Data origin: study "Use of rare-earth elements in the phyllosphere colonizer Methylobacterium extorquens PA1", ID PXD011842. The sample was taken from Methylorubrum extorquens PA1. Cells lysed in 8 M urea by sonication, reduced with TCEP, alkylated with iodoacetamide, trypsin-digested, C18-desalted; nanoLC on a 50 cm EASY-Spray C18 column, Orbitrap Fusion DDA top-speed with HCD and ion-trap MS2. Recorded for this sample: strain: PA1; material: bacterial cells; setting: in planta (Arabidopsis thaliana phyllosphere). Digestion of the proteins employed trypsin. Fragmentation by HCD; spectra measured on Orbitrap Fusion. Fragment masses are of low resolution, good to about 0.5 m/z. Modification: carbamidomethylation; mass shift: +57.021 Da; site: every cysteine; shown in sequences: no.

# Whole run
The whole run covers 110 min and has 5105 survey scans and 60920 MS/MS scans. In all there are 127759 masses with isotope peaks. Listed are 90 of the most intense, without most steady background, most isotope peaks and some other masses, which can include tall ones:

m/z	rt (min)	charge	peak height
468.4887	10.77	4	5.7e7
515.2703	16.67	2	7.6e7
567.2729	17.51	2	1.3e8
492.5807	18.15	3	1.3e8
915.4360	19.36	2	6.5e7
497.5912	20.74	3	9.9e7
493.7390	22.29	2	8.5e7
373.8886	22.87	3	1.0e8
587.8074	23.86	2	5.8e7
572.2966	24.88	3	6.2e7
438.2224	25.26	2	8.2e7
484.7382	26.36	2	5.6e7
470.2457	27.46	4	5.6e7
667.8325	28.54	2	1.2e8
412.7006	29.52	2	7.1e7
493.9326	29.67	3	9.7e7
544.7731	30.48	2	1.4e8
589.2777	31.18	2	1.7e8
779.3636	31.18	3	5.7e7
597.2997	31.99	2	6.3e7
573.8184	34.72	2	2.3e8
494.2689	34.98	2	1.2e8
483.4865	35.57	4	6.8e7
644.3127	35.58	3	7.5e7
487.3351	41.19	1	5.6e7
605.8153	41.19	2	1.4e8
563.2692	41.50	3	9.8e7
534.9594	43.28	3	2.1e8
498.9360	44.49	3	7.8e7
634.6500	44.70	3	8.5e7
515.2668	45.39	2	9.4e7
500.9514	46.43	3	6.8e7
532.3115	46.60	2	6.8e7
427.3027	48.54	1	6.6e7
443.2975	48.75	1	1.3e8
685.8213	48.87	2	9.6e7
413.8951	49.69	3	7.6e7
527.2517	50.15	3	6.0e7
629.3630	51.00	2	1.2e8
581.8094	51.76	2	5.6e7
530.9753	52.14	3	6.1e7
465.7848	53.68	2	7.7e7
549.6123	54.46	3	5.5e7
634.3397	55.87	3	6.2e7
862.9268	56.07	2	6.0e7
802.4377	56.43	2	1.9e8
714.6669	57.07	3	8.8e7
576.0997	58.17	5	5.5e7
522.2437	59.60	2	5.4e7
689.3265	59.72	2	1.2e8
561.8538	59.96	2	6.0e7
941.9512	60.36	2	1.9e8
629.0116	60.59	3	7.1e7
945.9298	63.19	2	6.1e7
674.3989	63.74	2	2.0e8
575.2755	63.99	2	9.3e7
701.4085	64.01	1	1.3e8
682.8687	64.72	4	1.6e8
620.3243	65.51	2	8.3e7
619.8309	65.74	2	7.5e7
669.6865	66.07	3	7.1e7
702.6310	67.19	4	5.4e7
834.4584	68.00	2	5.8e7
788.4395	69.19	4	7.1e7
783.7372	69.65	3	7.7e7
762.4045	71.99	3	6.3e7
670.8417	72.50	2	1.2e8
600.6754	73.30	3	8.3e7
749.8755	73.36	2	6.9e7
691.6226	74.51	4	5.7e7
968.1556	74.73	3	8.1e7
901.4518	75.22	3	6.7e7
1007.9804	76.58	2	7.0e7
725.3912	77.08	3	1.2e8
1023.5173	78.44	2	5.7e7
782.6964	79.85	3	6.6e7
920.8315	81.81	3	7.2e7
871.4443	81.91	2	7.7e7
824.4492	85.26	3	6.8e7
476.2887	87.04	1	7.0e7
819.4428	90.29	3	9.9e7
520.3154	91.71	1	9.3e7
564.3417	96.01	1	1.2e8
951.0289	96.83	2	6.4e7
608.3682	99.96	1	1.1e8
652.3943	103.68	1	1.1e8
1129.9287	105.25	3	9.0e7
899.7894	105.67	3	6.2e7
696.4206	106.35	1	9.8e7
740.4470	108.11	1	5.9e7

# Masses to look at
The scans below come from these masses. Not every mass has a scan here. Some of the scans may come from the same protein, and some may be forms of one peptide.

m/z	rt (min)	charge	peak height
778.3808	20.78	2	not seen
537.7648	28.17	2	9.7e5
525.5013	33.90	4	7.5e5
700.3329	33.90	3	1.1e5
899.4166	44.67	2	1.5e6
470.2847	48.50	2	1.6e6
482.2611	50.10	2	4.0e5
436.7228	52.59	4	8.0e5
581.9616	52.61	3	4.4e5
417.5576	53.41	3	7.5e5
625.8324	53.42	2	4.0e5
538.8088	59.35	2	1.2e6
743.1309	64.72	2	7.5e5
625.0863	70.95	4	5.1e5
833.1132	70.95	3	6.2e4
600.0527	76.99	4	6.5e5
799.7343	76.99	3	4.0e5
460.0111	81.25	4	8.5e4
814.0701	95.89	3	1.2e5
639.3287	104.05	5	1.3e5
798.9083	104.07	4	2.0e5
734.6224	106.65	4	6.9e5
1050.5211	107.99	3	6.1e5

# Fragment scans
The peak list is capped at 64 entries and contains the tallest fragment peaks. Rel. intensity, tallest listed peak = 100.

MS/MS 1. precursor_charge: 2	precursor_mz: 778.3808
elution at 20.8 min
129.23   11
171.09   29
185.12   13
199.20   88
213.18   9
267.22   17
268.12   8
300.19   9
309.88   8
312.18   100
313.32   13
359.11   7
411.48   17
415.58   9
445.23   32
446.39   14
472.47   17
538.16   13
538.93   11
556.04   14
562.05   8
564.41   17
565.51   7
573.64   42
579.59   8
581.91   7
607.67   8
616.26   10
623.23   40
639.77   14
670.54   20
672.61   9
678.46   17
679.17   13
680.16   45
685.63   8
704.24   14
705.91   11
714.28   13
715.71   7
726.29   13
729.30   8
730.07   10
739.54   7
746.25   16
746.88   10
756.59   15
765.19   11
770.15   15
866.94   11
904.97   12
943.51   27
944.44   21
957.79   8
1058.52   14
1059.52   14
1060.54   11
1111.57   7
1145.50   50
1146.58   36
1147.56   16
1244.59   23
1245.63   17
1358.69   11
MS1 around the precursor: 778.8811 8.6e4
Peptide call: VVIVSN(deam)GCGSHPNSK
ID confidence: probable
Source protein: PIG-L family deacetylase (KEC54_06950, A0AAX3WK83, Methylorubrum extorquens)
Marked peaks:
- 129.23: y1-H2O
- 171.09: a2
- 199.20: b2
- 312.18: b3
- 411.48: b4
- 445.23: y4
- 472.47: y9²⁺
- 564.41: y5-H2O or y11-H2O²⁺
- 573.64: y11²⁺
- 623.23: y12²⁺
- 670.54: b7 or y13-H2O²⁺
- 726.29: y7
- 729.30: y14²⁺
- 943.51: y9
- 1058.52: y10
- 1111.57: b11
- 1145.50: y11
- 1146.58: y11 13C
- 1244.59: y12
- 1245.63: y12 13C

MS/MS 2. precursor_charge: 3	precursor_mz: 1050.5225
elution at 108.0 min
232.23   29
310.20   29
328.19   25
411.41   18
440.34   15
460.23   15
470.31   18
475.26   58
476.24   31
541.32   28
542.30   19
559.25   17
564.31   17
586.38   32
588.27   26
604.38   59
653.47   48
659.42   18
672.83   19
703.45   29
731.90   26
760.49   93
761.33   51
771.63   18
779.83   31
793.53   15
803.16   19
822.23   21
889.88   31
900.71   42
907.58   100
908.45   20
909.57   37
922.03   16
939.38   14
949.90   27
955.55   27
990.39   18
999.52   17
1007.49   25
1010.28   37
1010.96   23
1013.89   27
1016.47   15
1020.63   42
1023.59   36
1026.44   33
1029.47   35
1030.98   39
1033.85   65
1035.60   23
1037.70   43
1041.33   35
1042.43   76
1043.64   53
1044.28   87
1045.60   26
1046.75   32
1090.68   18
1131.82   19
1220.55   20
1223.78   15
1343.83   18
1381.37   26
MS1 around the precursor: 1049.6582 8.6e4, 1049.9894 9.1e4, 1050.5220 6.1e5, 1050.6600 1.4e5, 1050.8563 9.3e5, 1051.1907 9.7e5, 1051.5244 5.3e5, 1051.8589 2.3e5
Peptide call: ASGPFVVINAATITPETMEAELFGVEGGEGR
ID confidence: probable
Source protein: Two component, sigma54 specific, transcriptional regulator, Fis family (Mchl_3050, B7KRF2, Methylorubrum extorquens)
Marked peaks:
- 232.23: y2
- 460.23: b5
- 475.26: y5
- 541.32: b6-H2O
- 559.25: b6
- 604.38: y6
- 703.45: y7
- 760.49: y8
- 761.33: y8 13C
- 771.63: b8
- 907.58: y9
- 908.45: y9 13C
- 1020.63: y10
- 1220.55: y12
- 1223.78: b13-H2O

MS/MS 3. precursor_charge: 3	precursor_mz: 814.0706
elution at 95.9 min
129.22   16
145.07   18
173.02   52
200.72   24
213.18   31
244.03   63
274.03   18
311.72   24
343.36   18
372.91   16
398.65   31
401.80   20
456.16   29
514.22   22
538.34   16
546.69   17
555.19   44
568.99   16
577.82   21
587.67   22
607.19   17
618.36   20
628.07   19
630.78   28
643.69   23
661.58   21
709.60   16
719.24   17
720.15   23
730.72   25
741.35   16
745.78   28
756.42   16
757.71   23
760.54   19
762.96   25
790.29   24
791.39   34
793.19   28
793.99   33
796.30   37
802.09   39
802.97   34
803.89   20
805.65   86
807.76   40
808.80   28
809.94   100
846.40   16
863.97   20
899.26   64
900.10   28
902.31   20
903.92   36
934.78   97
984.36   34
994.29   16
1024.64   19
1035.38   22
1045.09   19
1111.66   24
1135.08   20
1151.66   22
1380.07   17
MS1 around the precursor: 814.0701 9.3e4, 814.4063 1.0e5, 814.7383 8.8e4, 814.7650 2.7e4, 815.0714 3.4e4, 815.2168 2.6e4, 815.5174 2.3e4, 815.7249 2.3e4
Peptide call: (carb)-EAETVAAMAELGLSSEHVHFLR
ID confidence: probable
Source protein: PIG-L family deacetylase (KEC54_06950, A0AAX3WK83, Methylorubrum extorquens)
Marked peaks:
- 145.07: a1
- 173.02: b1
- 244.03: b2
- 456.16: b4-H2O
- 555.19: b5-H2O or y4-NH3
- 846.40: b8
- 899.26: y16²⁺
- 934.78: y17²⁺ or b18²⁺
- 984.36: y18²⁺
- 1024.64: y8
- 1111.66: y9

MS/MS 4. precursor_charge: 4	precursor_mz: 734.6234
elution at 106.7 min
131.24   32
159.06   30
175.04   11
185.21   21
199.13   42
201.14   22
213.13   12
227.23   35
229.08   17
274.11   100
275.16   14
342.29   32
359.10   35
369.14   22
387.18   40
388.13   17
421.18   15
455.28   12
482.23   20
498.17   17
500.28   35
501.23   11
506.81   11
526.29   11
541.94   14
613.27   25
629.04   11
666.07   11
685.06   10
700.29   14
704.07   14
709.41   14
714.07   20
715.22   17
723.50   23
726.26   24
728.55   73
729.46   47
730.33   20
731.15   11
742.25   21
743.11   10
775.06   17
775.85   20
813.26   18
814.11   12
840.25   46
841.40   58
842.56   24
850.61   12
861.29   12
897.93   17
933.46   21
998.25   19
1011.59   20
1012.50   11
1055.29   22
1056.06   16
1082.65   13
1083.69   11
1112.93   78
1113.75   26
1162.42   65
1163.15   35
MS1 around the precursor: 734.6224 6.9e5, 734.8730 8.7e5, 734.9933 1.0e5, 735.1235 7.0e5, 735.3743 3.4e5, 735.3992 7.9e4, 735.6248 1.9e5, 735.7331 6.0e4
Peptide call: SADILIVDDEADIRDLVAGILDDEGHR
ID confidence: secure
Source protein: Two component, sigma54 specific, transcriptional regulator, Fis family (Mchl_3050, B7KRF2, Methylorubrum extorquens)
Marked peaks:
- 159.06: b2
- 175.04: y1
- 274.11: b3
- 369.14: y3 or b4-H2O
- 387.18: b4
- 421.18: y7²⁺
- 482.23: b5-H2O
- 498.17: y4
- 500.28: b5
- 501.23: b5 13C
- 541.94: y10²⁺
- 613.27: y5
- 742.25: y20³⁺
- 840.25: y15²⁺
- 841.40: y7
- 842.56: y7 13C
- 897.93: y16²⁺
- 933.46: y17²⁺
- 1011.59: y9
- 1012.50: y9 13C
- 1055.29: y19²⁺
- 1082.65: y10
- 1083.69: y10 13C
- 1112.93: y20²⁺
- 1162.42: b22²⁺ or y21²⁺

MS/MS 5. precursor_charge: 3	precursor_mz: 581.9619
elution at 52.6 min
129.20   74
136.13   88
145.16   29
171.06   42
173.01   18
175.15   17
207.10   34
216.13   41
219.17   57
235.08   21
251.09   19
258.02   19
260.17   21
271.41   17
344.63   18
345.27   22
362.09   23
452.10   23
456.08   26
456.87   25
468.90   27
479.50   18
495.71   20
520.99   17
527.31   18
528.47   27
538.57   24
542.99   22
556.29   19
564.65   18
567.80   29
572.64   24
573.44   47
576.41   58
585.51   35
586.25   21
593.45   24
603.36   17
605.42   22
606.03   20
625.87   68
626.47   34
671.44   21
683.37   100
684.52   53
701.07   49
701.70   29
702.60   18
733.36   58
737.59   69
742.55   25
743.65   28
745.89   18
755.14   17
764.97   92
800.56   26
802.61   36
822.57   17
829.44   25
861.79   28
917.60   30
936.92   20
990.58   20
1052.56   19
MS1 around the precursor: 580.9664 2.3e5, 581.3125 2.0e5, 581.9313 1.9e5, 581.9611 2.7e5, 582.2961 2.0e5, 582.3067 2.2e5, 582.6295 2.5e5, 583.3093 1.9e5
Peptide call: SGAYDFIEKPFKADR
ID confidence: secure
Source protein: Two component, sigma54 specific, transcriptional regulator, Fis family (Mchl_3050, B7KRF2, Methylorubrum extorquens)
Marked peaks:
- 136.13: Imm-Y
- 145.16: b2
- 175.15: y1
- 216.13: b3
- 495.71: y8²⁺
- 576.41: precursor-H2O³⁺
- 625.87: y10²⁺
- 683.37: y11²⁺
- 733.36: y6
- 764.97: y12²⁺
- 800.56: y13²⁺
- 990.58: y8

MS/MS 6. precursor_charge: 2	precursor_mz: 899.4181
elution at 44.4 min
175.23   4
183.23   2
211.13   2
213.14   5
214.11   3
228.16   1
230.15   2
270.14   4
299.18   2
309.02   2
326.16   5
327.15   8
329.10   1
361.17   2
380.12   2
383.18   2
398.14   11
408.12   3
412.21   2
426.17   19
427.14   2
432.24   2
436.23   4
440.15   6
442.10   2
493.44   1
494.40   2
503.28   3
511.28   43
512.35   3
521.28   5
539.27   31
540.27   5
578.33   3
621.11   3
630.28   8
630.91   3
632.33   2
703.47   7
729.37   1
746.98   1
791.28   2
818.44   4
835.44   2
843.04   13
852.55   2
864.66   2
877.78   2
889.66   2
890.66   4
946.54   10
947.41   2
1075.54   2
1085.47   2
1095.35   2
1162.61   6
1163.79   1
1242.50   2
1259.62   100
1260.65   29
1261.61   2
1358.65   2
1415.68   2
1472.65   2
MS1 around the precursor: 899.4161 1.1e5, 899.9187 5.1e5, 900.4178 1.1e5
Peptide call: LPDGGVPSEGADAEAAADR
ID confidence: secure
Source protein: PIG-L family deacetylase (KEC54_06950, A0AAX3WK83, Methylorubrum extorquens)
Marked peaks:
- 175.23: y1
- 326.16: b3
- 432.24: y4
- 436.23: y9-H2O²⁺
- 440.15: b5
- 503.28: y5
- 511.28: a6
- 521.28: b6-H2O
- 539.27: b6
- 540.27: b6 13C
- 630.28: y13²⁺
- 632.33: y6
- 703.47: y7
- 818.44: y8
- 843.04: y18²⁺
- 852.55: b9
- 889.66: y9
- 890.66: precursor-H2O²⁺
- 946.54: y10
- 947.41: y10 13C
- 1075.54: y11
- 1162.61: y12
- 1163.79: y12 13C
- 1259.62: y13
- 1260.65: y13 13C
- 1415.68: y15

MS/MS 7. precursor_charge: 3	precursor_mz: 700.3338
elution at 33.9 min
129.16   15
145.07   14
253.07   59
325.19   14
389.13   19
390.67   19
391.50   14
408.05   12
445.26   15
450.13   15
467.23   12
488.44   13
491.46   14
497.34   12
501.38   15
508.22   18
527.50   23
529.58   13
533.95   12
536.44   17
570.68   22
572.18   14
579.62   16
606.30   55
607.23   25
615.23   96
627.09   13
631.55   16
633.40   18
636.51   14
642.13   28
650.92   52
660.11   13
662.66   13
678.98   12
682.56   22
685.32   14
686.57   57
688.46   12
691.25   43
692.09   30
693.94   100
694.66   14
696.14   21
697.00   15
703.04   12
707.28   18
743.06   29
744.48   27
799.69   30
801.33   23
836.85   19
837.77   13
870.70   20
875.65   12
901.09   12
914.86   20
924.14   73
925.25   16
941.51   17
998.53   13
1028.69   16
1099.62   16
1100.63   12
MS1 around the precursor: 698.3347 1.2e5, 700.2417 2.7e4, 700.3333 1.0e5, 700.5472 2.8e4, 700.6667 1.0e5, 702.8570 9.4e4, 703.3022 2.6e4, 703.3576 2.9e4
Peptide call: HDPHCDHTASAAIAGLAQAR
ID confidence: secure
Source protein: PIG-L family deacetylase (KEC54_06950, A0AAX3WK83, Methylorubrum extorquens)
Marked peaks:
- 253.07: b2
- 445.26: y4
- 536.44: b9²⁺
- 606.30: b11-H2O²⁺
- 615.23: b11²⁺ or y6
- 650.92: b12²⁺
- 686.57: y7
- 694.66: precursor-H2O³⁺
- 743.06: b14²⁺
- 744.48: b6-H2O
- 799.69: y8
- 870.70: y9
- 875.65: y17²⁺
- 924.14: y18²⁺
- 941.51: y10
- 1028.69: y11
- 1099.62: y12
- 1100.63: y12 13C

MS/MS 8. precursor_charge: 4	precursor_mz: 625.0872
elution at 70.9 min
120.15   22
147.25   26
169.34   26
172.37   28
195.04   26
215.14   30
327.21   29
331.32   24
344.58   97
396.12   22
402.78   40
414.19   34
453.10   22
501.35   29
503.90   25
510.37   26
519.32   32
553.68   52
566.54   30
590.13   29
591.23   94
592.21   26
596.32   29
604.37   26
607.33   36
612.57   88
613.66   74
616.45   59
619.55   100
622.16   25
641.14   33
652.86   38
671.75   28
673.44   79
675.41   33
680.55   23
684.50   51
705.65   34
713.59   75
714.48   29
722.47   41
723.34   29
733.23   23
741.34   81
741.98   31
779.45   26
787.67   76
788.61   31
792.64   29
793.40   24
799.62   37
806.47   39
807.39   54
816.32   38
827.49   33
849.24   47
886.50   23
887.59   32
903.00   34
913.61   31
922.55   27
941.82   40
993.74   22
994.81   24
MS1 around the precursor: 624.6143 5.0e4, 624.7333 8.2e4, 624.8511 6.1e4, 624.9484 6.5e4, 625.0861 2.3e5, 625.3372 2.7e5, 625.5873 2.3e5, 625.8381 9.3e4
Peptide call: AGHPDLPVVMISGHGNIETAVAAIK
ID confidence: secure
Source protein: Two component, sigma54 specific, transcriptional regulator, Fis family (Mchl_3050, B7KRF2, Methylorubrum extorquens)
Marked peaks:
- 147.25: y1
- 331.32: y3
- 501.35: y5
- 591.23: b6
- 592.21: b6 13C
- 612.57: y12²⁺
- 641.14: y13²⁺
- 673.44: y7
- 684.50: y14²⁺
- 741.34: y15²⁺
- 806.47: y16²⁺
- 886.50: b9

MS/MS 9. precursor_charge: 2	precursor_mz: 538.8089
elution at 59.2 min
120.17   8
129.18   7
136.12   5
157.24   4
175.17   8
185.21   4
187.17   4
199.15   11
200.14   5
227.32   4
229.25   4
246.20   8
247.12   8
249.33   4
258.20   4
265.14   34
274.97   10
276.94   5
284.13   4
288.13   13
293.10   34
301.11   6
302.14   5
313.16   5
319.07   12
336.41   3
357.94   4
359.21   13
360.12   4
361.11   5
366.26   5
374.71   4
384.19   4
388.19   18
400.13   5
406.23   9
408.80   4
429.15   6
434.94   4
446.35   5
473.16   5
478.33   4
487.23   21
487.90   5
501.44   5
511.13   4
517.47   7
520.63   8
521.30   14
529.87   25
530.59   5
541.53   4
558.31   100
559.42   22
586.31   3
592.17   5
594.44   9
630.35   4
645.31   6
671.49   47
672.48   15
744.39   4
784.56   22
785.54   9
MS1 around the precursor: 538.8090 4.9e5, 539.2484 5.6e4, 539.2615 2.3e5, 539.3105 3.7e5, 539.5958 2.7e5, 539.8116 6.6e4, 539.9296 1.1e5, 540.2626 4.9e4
Peptide call: EYLIAQIAR
ID confidence: secure
Source protein: Two component, sigma54 specific, transcriptional regulator, Fis family (Mchl_3050, B7KRF2, Methylorubrum extorquens)
Marked peaks:
- 136.12: Imm-Y
- 157.24: y1-H2O
- 175.17: y1
- 229.25: y2-NH3
- 246.20: y2
- 265.14: a2
- 293.10: b2
- 359.21: y3
- 360.12: y3 13C
- 388.19: b3-H2O
- 406.23: b3
- 487.23: y4
- 529.87: precursor-H2O²⁺
- 558.31: y5
- 559.42: y5 13C
- 671.49: y6
- 672.48: y6 13C
- 784.56: y7
- 785.54: y7 13C

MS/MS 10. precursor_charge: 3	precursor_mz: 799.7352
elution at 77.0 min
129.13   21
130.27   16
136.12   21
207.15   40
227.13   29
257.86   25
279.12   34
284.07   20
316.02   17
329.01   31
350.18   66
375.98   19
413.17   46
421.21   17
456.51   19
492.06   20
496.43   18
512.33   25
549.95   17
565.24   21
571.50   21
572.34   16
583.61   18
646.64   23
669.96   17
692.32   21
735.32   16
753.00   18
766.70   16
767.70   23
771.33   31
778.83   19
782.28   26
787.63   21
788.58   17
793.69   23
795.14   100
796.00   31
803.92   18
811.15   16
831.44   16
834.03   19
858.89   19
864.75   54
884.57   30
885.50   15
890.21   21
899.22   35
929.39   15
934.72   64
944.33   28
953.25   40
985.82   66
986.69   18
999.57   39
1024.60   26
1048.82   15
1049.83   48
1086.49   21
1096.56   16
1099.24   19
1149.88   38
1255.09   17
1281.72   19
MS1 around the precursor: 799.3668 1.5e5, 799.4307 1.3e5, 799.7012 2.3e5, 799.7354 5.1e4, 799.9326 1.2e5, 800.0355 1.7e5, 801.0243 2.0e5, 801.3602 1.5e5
Peptide call: EAETVAAMAELGLSSEHVHFLR
ID confidence: probable
Source protein: PIG-L family deacetylase (KEC54_06950, A0AAX3WK83, Methylorubrum extorquens)
Marked peaks:
- 413.17: b4-H2O
- 512.33: b5-H2O
- 549.95: b11-H2O²⁺
- 795.14: b16²⁺
- 899.22: y16²⁺
- 934.72: y17²⁺
- 1024.60: y8
- 1099.24: y20²⁺
- 1281.72: y11

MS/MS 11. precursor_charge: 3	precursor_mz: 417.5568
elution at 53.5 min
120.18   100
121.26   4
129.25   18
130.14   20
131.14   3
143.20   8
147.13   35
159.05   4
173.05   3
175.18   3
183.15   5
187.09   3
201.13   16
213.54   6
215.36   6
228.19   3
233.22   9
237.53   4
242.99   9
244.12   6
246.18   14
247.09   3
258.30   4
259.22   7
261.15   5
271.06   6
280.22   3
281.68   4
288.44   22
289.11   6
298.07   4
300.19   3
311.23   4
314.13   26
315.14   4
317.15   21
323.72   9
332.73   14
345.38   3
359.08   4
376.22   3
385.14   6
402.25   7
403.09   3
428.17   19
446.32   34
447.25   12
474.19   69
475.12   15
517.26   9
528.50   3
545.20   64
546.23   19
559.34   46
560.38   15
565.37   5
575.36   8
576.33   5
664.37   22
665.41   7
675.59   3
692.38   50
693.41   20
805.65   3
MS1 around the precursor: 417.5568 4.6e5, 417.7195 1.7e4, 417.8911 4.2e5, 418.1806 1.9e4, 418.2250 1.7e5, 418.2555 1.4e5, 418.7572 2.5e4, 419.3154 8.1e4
Peptide call: MRADAFLEAVK
ID confidence: secure
Source protein: PIG-L family deacetylase (KEC54_06950, A0AAX3WK83, Methylorubrum extorquens)
Marked peaks:
- 120.18: Imm-F
- 130.14: y1-NH3
- 147.13: y1
- 228.19: y2-H2O
- 246.18: y2
- 280.22: y5²⁺
- 300.19: y3-NH3
- 317.15: y3
- 428.17: y4-H2O
- 446.32: y4
- 447.25: y4 13C
- 474.19: b4
- 475.12: b4 13C
- 545.20: b5
- 546.23: b5 13C
- 559.34: y5
- 692.38: b6
- 693.41: b6 13C

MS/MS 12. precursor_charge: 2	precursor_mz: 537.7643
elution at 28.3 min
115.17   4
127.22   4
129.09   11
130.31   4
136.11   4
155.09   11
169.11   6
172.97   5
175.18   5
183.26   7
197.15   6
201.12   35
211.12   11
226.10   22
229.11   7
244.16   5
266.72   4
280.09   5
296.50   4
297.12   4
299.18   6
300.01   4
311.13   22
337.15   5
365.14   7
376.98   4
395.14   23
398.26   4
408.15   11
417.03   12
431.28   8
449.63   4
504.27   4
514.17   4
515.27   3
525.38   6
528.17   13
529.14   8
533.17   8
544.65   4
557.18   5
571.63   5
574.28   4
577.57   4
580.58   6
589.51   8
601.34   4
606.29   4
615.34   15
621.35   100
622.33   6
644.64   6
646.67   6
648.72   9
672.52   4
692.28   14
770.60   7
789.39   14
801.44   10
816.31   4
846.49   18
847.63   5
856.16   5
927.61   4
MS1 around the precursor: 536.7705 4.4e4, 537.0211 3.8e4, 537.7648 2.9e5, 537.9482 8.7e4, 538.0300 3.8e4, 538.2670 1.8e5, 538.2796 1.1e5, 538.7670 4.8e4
Peptide call: EVGPAPEGYR
ID confidence: secure
Source protein: PIG-L family deacetylase (KEC54_06950, A0AAX3WK83, Methylorubrum extorquens)
Marked peaks:
- 136.11: Imm-Y
- 175.18: y1
- 201.12: a2
- 211.12: b2-H2O
- 229.11: b2
- 311.13: y5²⁺
- 365.14: b4-H2O
- 395.14: y3
- 533.17: b6-H2O
- 621.35: y5
- 622.33: y5 13C
- 692.28: y6
- 789.39: y7
- 846.49: y8
- 847.63: y8 13C
- 927.61: y9-H2O

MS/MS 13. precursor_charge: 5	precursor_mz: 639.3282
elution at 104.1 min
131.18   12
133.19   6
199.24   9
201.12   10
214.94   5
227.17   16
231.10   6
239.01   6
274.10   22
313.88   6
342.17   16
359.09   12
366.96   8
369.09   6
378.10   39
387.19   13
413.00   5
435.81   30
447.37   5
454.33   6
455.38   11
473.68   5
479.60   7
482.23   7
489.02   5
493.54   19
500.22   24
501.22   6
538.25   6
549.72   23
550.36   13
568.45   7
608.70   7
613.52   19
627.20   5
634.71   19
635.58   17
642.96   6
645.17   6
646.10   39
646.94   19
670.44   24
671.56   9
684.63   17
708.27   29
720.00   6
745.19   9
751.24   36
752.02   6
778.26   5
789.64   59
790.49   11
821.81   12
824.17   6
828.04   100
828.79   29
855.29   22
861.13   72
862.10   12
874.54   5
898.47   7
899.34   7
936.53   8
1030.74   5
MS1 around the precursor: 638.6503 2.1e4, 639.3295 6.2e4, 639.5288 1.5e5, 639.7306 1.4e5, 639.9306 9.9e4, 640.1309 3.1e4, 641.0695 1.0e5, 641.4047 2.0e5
Compared with scan 4, this peptide measures about 257.14 Da heavier. The peaks in common include scan 4's b3, b4 and b5. Shifted by that mass, divided by the ion's charge: scan 4's y7²⁺ to 549.72 (y9²⁺ here), y10²⁺ to 670.44 (y12²⁺ here), y20³⁺ to 828.04 (y22³⁺ here).
Peptide call: SADILIVDDEADIRDLVAGILDDEGHRTR
ID confidence: secure
Source protein: Two component, sigma54 specific, transcriptional regulator, Fis family (Mchl_3050, B7KRF2, Methylorubrum extorquens)
Marked peaks:
- 131.18: a2
- 274.10: b3
- 313.88: y5²⁺
- 378.10: y6²⁺
- 387.19: b4
- 435.81: y7²⁺
- 482.23: b5-H2O
- 493.54: y8²⁺
- 500.22: b5
- 501.22: b5 13C
- 549.72: y9²⁺
- 613.52: b6
- 646.10: y17³⁺
- 670.44: y12²⁺
- 684.63: y18³⁺
- 708.27: y19³⁺
- 720.00: y13²⁺
- 751.24: y20³⁺
- 789.64: y21³⁺
- 821.81: b15²⁺ or y22-H2O³⁺
- 828.04: y22³⁺
- 861.13: y23³⁺

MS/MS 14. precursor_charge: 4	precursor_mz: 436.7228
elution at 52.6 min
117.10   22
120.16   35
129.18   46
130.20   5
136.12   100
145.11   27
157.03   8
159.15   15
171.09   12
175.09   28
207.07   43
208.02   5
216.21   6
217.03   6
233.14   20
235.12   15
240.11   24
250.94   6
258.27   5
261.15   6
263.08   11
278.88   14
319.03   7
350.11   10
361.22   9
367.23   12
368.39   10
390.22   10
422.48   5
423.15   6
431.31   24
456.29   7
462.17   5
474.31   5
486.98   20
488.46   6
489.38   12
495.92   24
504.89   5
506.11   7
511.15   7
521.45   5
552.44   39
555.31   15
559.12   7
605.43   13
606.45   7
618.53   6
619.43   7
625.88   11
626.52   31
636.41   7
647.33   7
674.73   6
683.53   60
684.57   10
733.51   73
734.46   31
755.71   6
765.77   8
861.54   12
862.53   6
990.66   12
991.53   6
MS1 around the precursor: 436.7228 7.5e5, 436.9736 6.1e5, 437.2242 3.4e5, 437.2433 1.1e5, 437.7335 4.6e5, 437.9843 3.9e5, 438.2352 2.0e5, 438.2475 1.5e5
The same neutral mass as scan 5, at another charge and at about the same time. Shared peaks include that scan's b2, b3, y1, y6, y8, y8²⁺, y10²⁺ and y11²⁺.
Peptide call: SGAYDFIEKPFKADR
ID confidence: secure
Source protein: Two component, sigma54 specific, transcriptional regulator, Fis family (Mchl_3050, B7KRF2, Methylorubrum extorquens)
Marked peaks:
- 117.10: a2
- 120.16: Imm-F
- 136.12: Imm-Y
- 145.11: b2
- 157.03: y1-H2O
- 175.09: y1
- 216.21: b3
- 361.22: y3
- 367.23: y6²⁺
- 431.31: y7²⁺
- 486.98: y8-H2O²⁺
- 489.38: y4
- 495.92: y8²⁺
- 552.44: y9²⁺
- 625.88: y10²⁺
- 636.41: y5
- 683.53: y11²⁺
- 733.51: y6
- 734.46: y6 13C
- 861.54: y7
- 862.53: y7 13C
- 990.66: y8
- 991.53: y8 13C

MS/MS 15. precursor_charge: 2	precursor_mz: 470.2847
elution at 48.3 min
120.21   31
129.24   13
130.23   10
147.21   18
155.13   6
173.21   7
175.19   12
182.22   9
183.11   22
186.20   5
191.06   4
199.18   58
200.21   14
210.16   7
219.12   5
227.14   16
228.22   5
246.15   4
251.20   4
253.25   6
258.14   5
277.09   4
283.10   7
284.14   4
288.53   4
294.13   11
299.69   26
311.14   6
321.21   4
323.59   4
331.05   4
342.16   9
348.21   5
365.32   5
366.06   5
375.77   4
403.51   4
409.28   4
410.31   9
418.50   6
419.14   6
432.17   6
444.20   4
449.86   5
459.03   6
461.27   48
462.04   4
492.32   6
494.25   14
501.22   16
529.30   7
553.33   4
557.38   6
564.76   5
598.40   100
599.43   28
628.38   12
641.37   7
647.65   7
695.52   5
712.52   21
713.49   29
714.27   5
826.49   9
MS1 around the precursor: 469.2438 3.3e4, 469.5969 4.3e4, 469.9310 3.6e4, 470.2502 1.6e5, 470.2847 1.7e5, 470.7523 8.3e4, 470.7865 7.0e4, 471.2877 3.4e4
Peptide call: none found

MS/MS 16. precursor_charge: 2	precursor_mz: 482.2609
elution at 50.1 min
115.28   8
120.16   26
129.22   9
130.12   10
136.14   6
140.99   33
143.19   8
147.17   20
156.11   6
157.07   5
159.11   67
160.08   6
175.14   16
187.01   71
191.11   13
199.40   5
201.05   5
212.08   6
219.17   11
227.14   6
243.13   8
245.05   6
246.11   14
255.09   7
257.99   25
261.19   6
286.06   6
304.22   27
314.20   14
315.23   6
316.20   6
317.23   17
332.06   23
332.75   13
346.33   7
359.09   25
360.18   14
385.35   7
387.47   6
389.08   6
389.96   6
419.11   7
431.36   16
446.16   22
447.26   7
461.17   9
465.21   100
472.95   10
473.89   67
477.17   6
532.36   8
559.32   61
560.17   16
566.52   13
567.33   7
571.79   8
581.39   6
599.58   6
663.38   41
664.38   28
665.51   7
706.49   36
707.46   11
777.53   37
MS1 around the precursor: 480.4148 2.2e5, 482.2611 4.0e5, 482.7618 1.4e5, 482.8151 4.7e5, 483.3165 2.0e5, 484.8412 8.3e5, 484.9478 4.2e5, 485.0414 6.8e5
Compared with scan 11, this peptide measures about 287.14 Da lighter. Shared peaks include that scan's y1, y2, y3, y4 and y5. Moved by the same mass: that scan's b4 to 187.01 (b2 here), b5 to 257.99 (b3 here).
Peptide call: ADAFLEAVK
ID confidence: secure
Source protein: PIG-L family deacetylase (KEC54_06950, A0AAX3WK83, Methylorubrum extorquens)
Marked peaks:
- 120.16: Imm-F
- 129.22: y1-H2O
- 130.12: y1-NH3
- 147.17: y1
- 159.11: a2
- 187.01: b2
- 246.11: y2
- 257.99: b3
- 317.23: y3
- 446.16: y4
- 447.26: y4 13C
- 559.32: y5
- 560.17: y5 13C
- 706.49: y6
- 707.46: y6 13C
- 777.53: y7

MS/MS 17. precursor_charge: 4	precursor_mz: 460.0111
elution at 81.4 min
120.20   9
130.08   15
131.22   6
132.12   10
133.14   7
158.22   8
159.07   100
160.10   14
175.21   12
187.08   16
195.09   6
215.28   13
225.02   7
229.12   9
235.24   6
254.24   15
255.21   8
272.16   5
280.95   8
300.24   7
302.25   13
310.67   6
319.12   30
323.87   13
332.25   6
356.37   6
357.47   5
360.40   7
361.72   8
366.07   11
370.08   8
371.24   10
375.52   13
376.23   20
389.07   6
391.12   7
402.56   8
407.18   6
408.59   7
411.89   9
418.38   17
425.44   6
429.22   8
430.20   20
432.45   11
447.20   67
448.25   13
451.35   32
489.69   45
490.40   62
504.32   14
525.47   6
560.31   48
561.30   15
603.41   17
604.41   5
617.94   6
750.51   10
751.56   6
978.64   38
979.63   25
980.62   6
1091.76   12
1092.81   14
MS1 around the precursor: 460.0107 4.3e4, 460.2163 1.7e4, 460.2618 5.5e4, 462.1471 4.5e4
Peptide call: RPHLVFLDIWLQGSR
ID confidence: secure
Source protein: Two component, sigma54 specific, transcriptional regulator, Fis family (Mchl_3050, B7KRF2, Methylorubrum extorquens)
Marked peaks:
- 120.20: Imm-F
- 159.07: Imm-W
- 175.21: y1
- 254.24: b2
- 280.95: y5²⁺
- 302.25: b5²⁺ or y3-NH3
- 319.12: y3
- 391.12: b3
- 429.22: y4-H2O
- 430.20: y4-NH3 or y7²⁺
- 432.45: b7²⁺
- 447.20: y4
- 448.25: y4 13C
- 489.69: b8²⁺
- 504.32: b4
- 560.31: y5
- 561.30: y5 13C
- 603.41: b5
- 604.41: b5 13C
- 617.94: y10²⁺
- 750.51: b6
- 751.56: b6 13C
- 978.64: b8
- 979.63: b8 13C
- 1091.76: b9

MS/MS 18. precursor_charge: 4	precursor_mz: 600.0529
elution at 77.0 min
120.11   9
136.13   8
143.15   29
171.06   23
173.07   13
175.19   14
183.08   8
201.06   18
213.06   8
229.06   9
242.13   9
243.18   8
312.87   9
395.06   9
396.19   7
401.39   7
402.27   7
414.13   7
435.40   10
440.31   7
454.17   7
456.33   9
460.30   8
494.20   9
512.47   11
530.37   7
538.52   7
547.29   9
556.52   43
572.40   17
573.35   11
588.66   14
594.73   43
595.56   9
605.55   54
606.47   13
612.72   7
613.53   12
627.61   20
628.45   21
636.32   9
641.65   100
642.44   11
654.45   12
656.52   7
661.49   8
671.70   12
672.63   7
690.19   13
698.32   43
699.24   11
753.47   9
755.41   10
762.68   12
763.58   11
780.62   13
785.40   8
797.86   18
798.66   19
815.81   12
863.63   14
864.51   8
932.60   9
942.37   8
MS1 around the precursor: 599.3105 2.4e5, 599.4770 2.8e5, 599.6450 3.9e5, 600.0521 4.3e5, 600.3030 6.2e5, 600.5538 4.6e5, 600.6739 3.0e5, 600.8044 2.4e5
Peptide call: EAETVAAMAELGLSSEHVHFLR
ID confidence: secure
Source protein: PIG-L family deacetylase (KEC54_06950, A0AAX3WK83, Methylorubrum extorquens)
Marked peaks:
- 120.11: Imm-F
- 173.07: a2
- 175.19: y1
- 183.08: b2-H2O
- 201.06: b2
- 402.27: b8²⁺
- 435.40: y3
- 530.37: b5
- 556.52: y9²⁺
- 572.40: y4
- 641.65: y11²⁺
- 654.45: y5-NH3 or b7-H2O
- 656.52: y18³⁺
- 698.32: y12²⁺
- 762.68: y13²⁺
- 785.40: b8-H2O
- 797.86: y14²⁺
- 863.63: y15²⁺

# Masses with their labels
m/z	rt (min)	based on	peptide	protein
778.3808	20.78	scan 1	VVIVSN(deam)GCGSHPNSK	PIG-L family deacetylase (A0AAX3WK83)
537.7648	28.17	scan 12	EVGPAPEGYR	PIG-L family deacetylase (A0AAX3WK83)
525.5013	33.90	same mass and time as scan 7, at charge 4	HDPHCDHTASAAIAGLAQAR	PIG-L family deacetylase (A0AAX3WK83)
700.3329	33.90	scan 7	HDPHCDHTASAAIAGLAQAR	PIG-L family deacetylase (A0AAX3WK83)
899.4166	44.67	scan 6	LPDGGVPSEGADAEAAADR	PIG-L family deacetylase (A0AAX3WK83)
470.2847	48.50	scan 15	unknown	-
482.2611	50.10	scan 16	ADAFLEAVK	PIG-L family deacetylase (A0AAX3WK83)
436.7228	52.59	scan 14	SGAYDFIEKPFKADR	Two component, sigma54 specific, transcriptional regulator, Fis family (B7KRF2)
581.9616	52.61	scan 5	SGAYDFIEKPFKADR	Two component, sigma54 specific, transcriptional regulator, Fis family (B7KRF2)
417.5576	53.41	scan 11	MRADAFLEAVK	PIG-L family deacetylase (A0AAX3WK83)
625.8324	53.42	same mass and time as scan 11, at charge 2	MRADAFLEAVK	PIG-L family deacetylase (A0AAX3WK83)
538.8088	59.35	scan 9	EYLIAQIAR	Two component, sigma54 specific, transcriptional regulator, Fis family (B7KRF2)
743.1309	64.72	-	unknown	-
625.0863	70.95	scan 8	AGHPDLPVVMISGHGNIETAVAAIK	Two component, sigma54 specific, transcriptional regulator, Fis family (B7KRF2)
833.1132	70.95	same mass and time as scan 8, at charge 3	AGHPDLPVVMISGHGNIETAVAAIK	Two component, sigma54 specific, transcriptional regulator, Fis family (B7KRF2)
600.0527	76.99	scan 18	EAETVAAMAELGLSSEHVHFLR	PIG-L family deacetylase (A0AAX3WK83)
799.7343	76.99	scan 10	EAETVAAMAELGLSSEHVHFLR	PIG-L family deacetylase (A0AAX3WK83)
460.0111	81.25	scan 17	RPHLVFLDIWLQGSR	Two component, sigma54 specific, transcriptional regulator, Fis family (B7KRF2)
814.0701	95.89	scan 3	(carb)-EAETVAAMAELGLSSEHVHFLR	PIG-L family deacetylase (A0AAX3WK83)
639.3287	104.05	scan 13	SADILIVDDEADIRDLVAGILDDEGHRTR	Two component, sigma54 specific, transcriptional regulator, Fis family (B7KRF2)
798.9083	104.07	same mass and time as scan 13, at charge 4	SADILIVDDEADIRDLVAGILDDEGHRTR	Two component, sigma54 specific, transcriptional regulator, Fis family (B7KRF2)
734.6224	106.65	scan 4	SADILIVDDEADIRDLVAGILDDEGHR	Two component, sigma54 specific, transcriptional regulator, Fis family (B7KRF2)
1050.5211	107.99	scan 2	ASGPFVVINAATITPETMEAELFGVEGGEGR	Two component, sigma54 specific, transcriptional regulator, Fis family (B7KRF2)

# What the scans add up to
- Scans 1, 3, 6, 7, 10, 11, 12, 16 and 18: 7 peptides of PIG-L family deacetylase (KEC54_06950, A0AAX3WK83, Methylorubrum extorquens). These scans cover residues 1-11, 58-72, 84-124, 143-162 and 183-192 of its 245 residues.
- Scans 2, 4, 5, 8, 9, 13, 14 and 17: 7 peptides of Two component, sigma54 specific, transcriptional regulator, Fis family (Mchl_3050, B7KRF2, Methylorubrum extorquens). These scans cover residues 2-30, 46-60, 72-111, 190-220 and 418-426 of its 456 residues.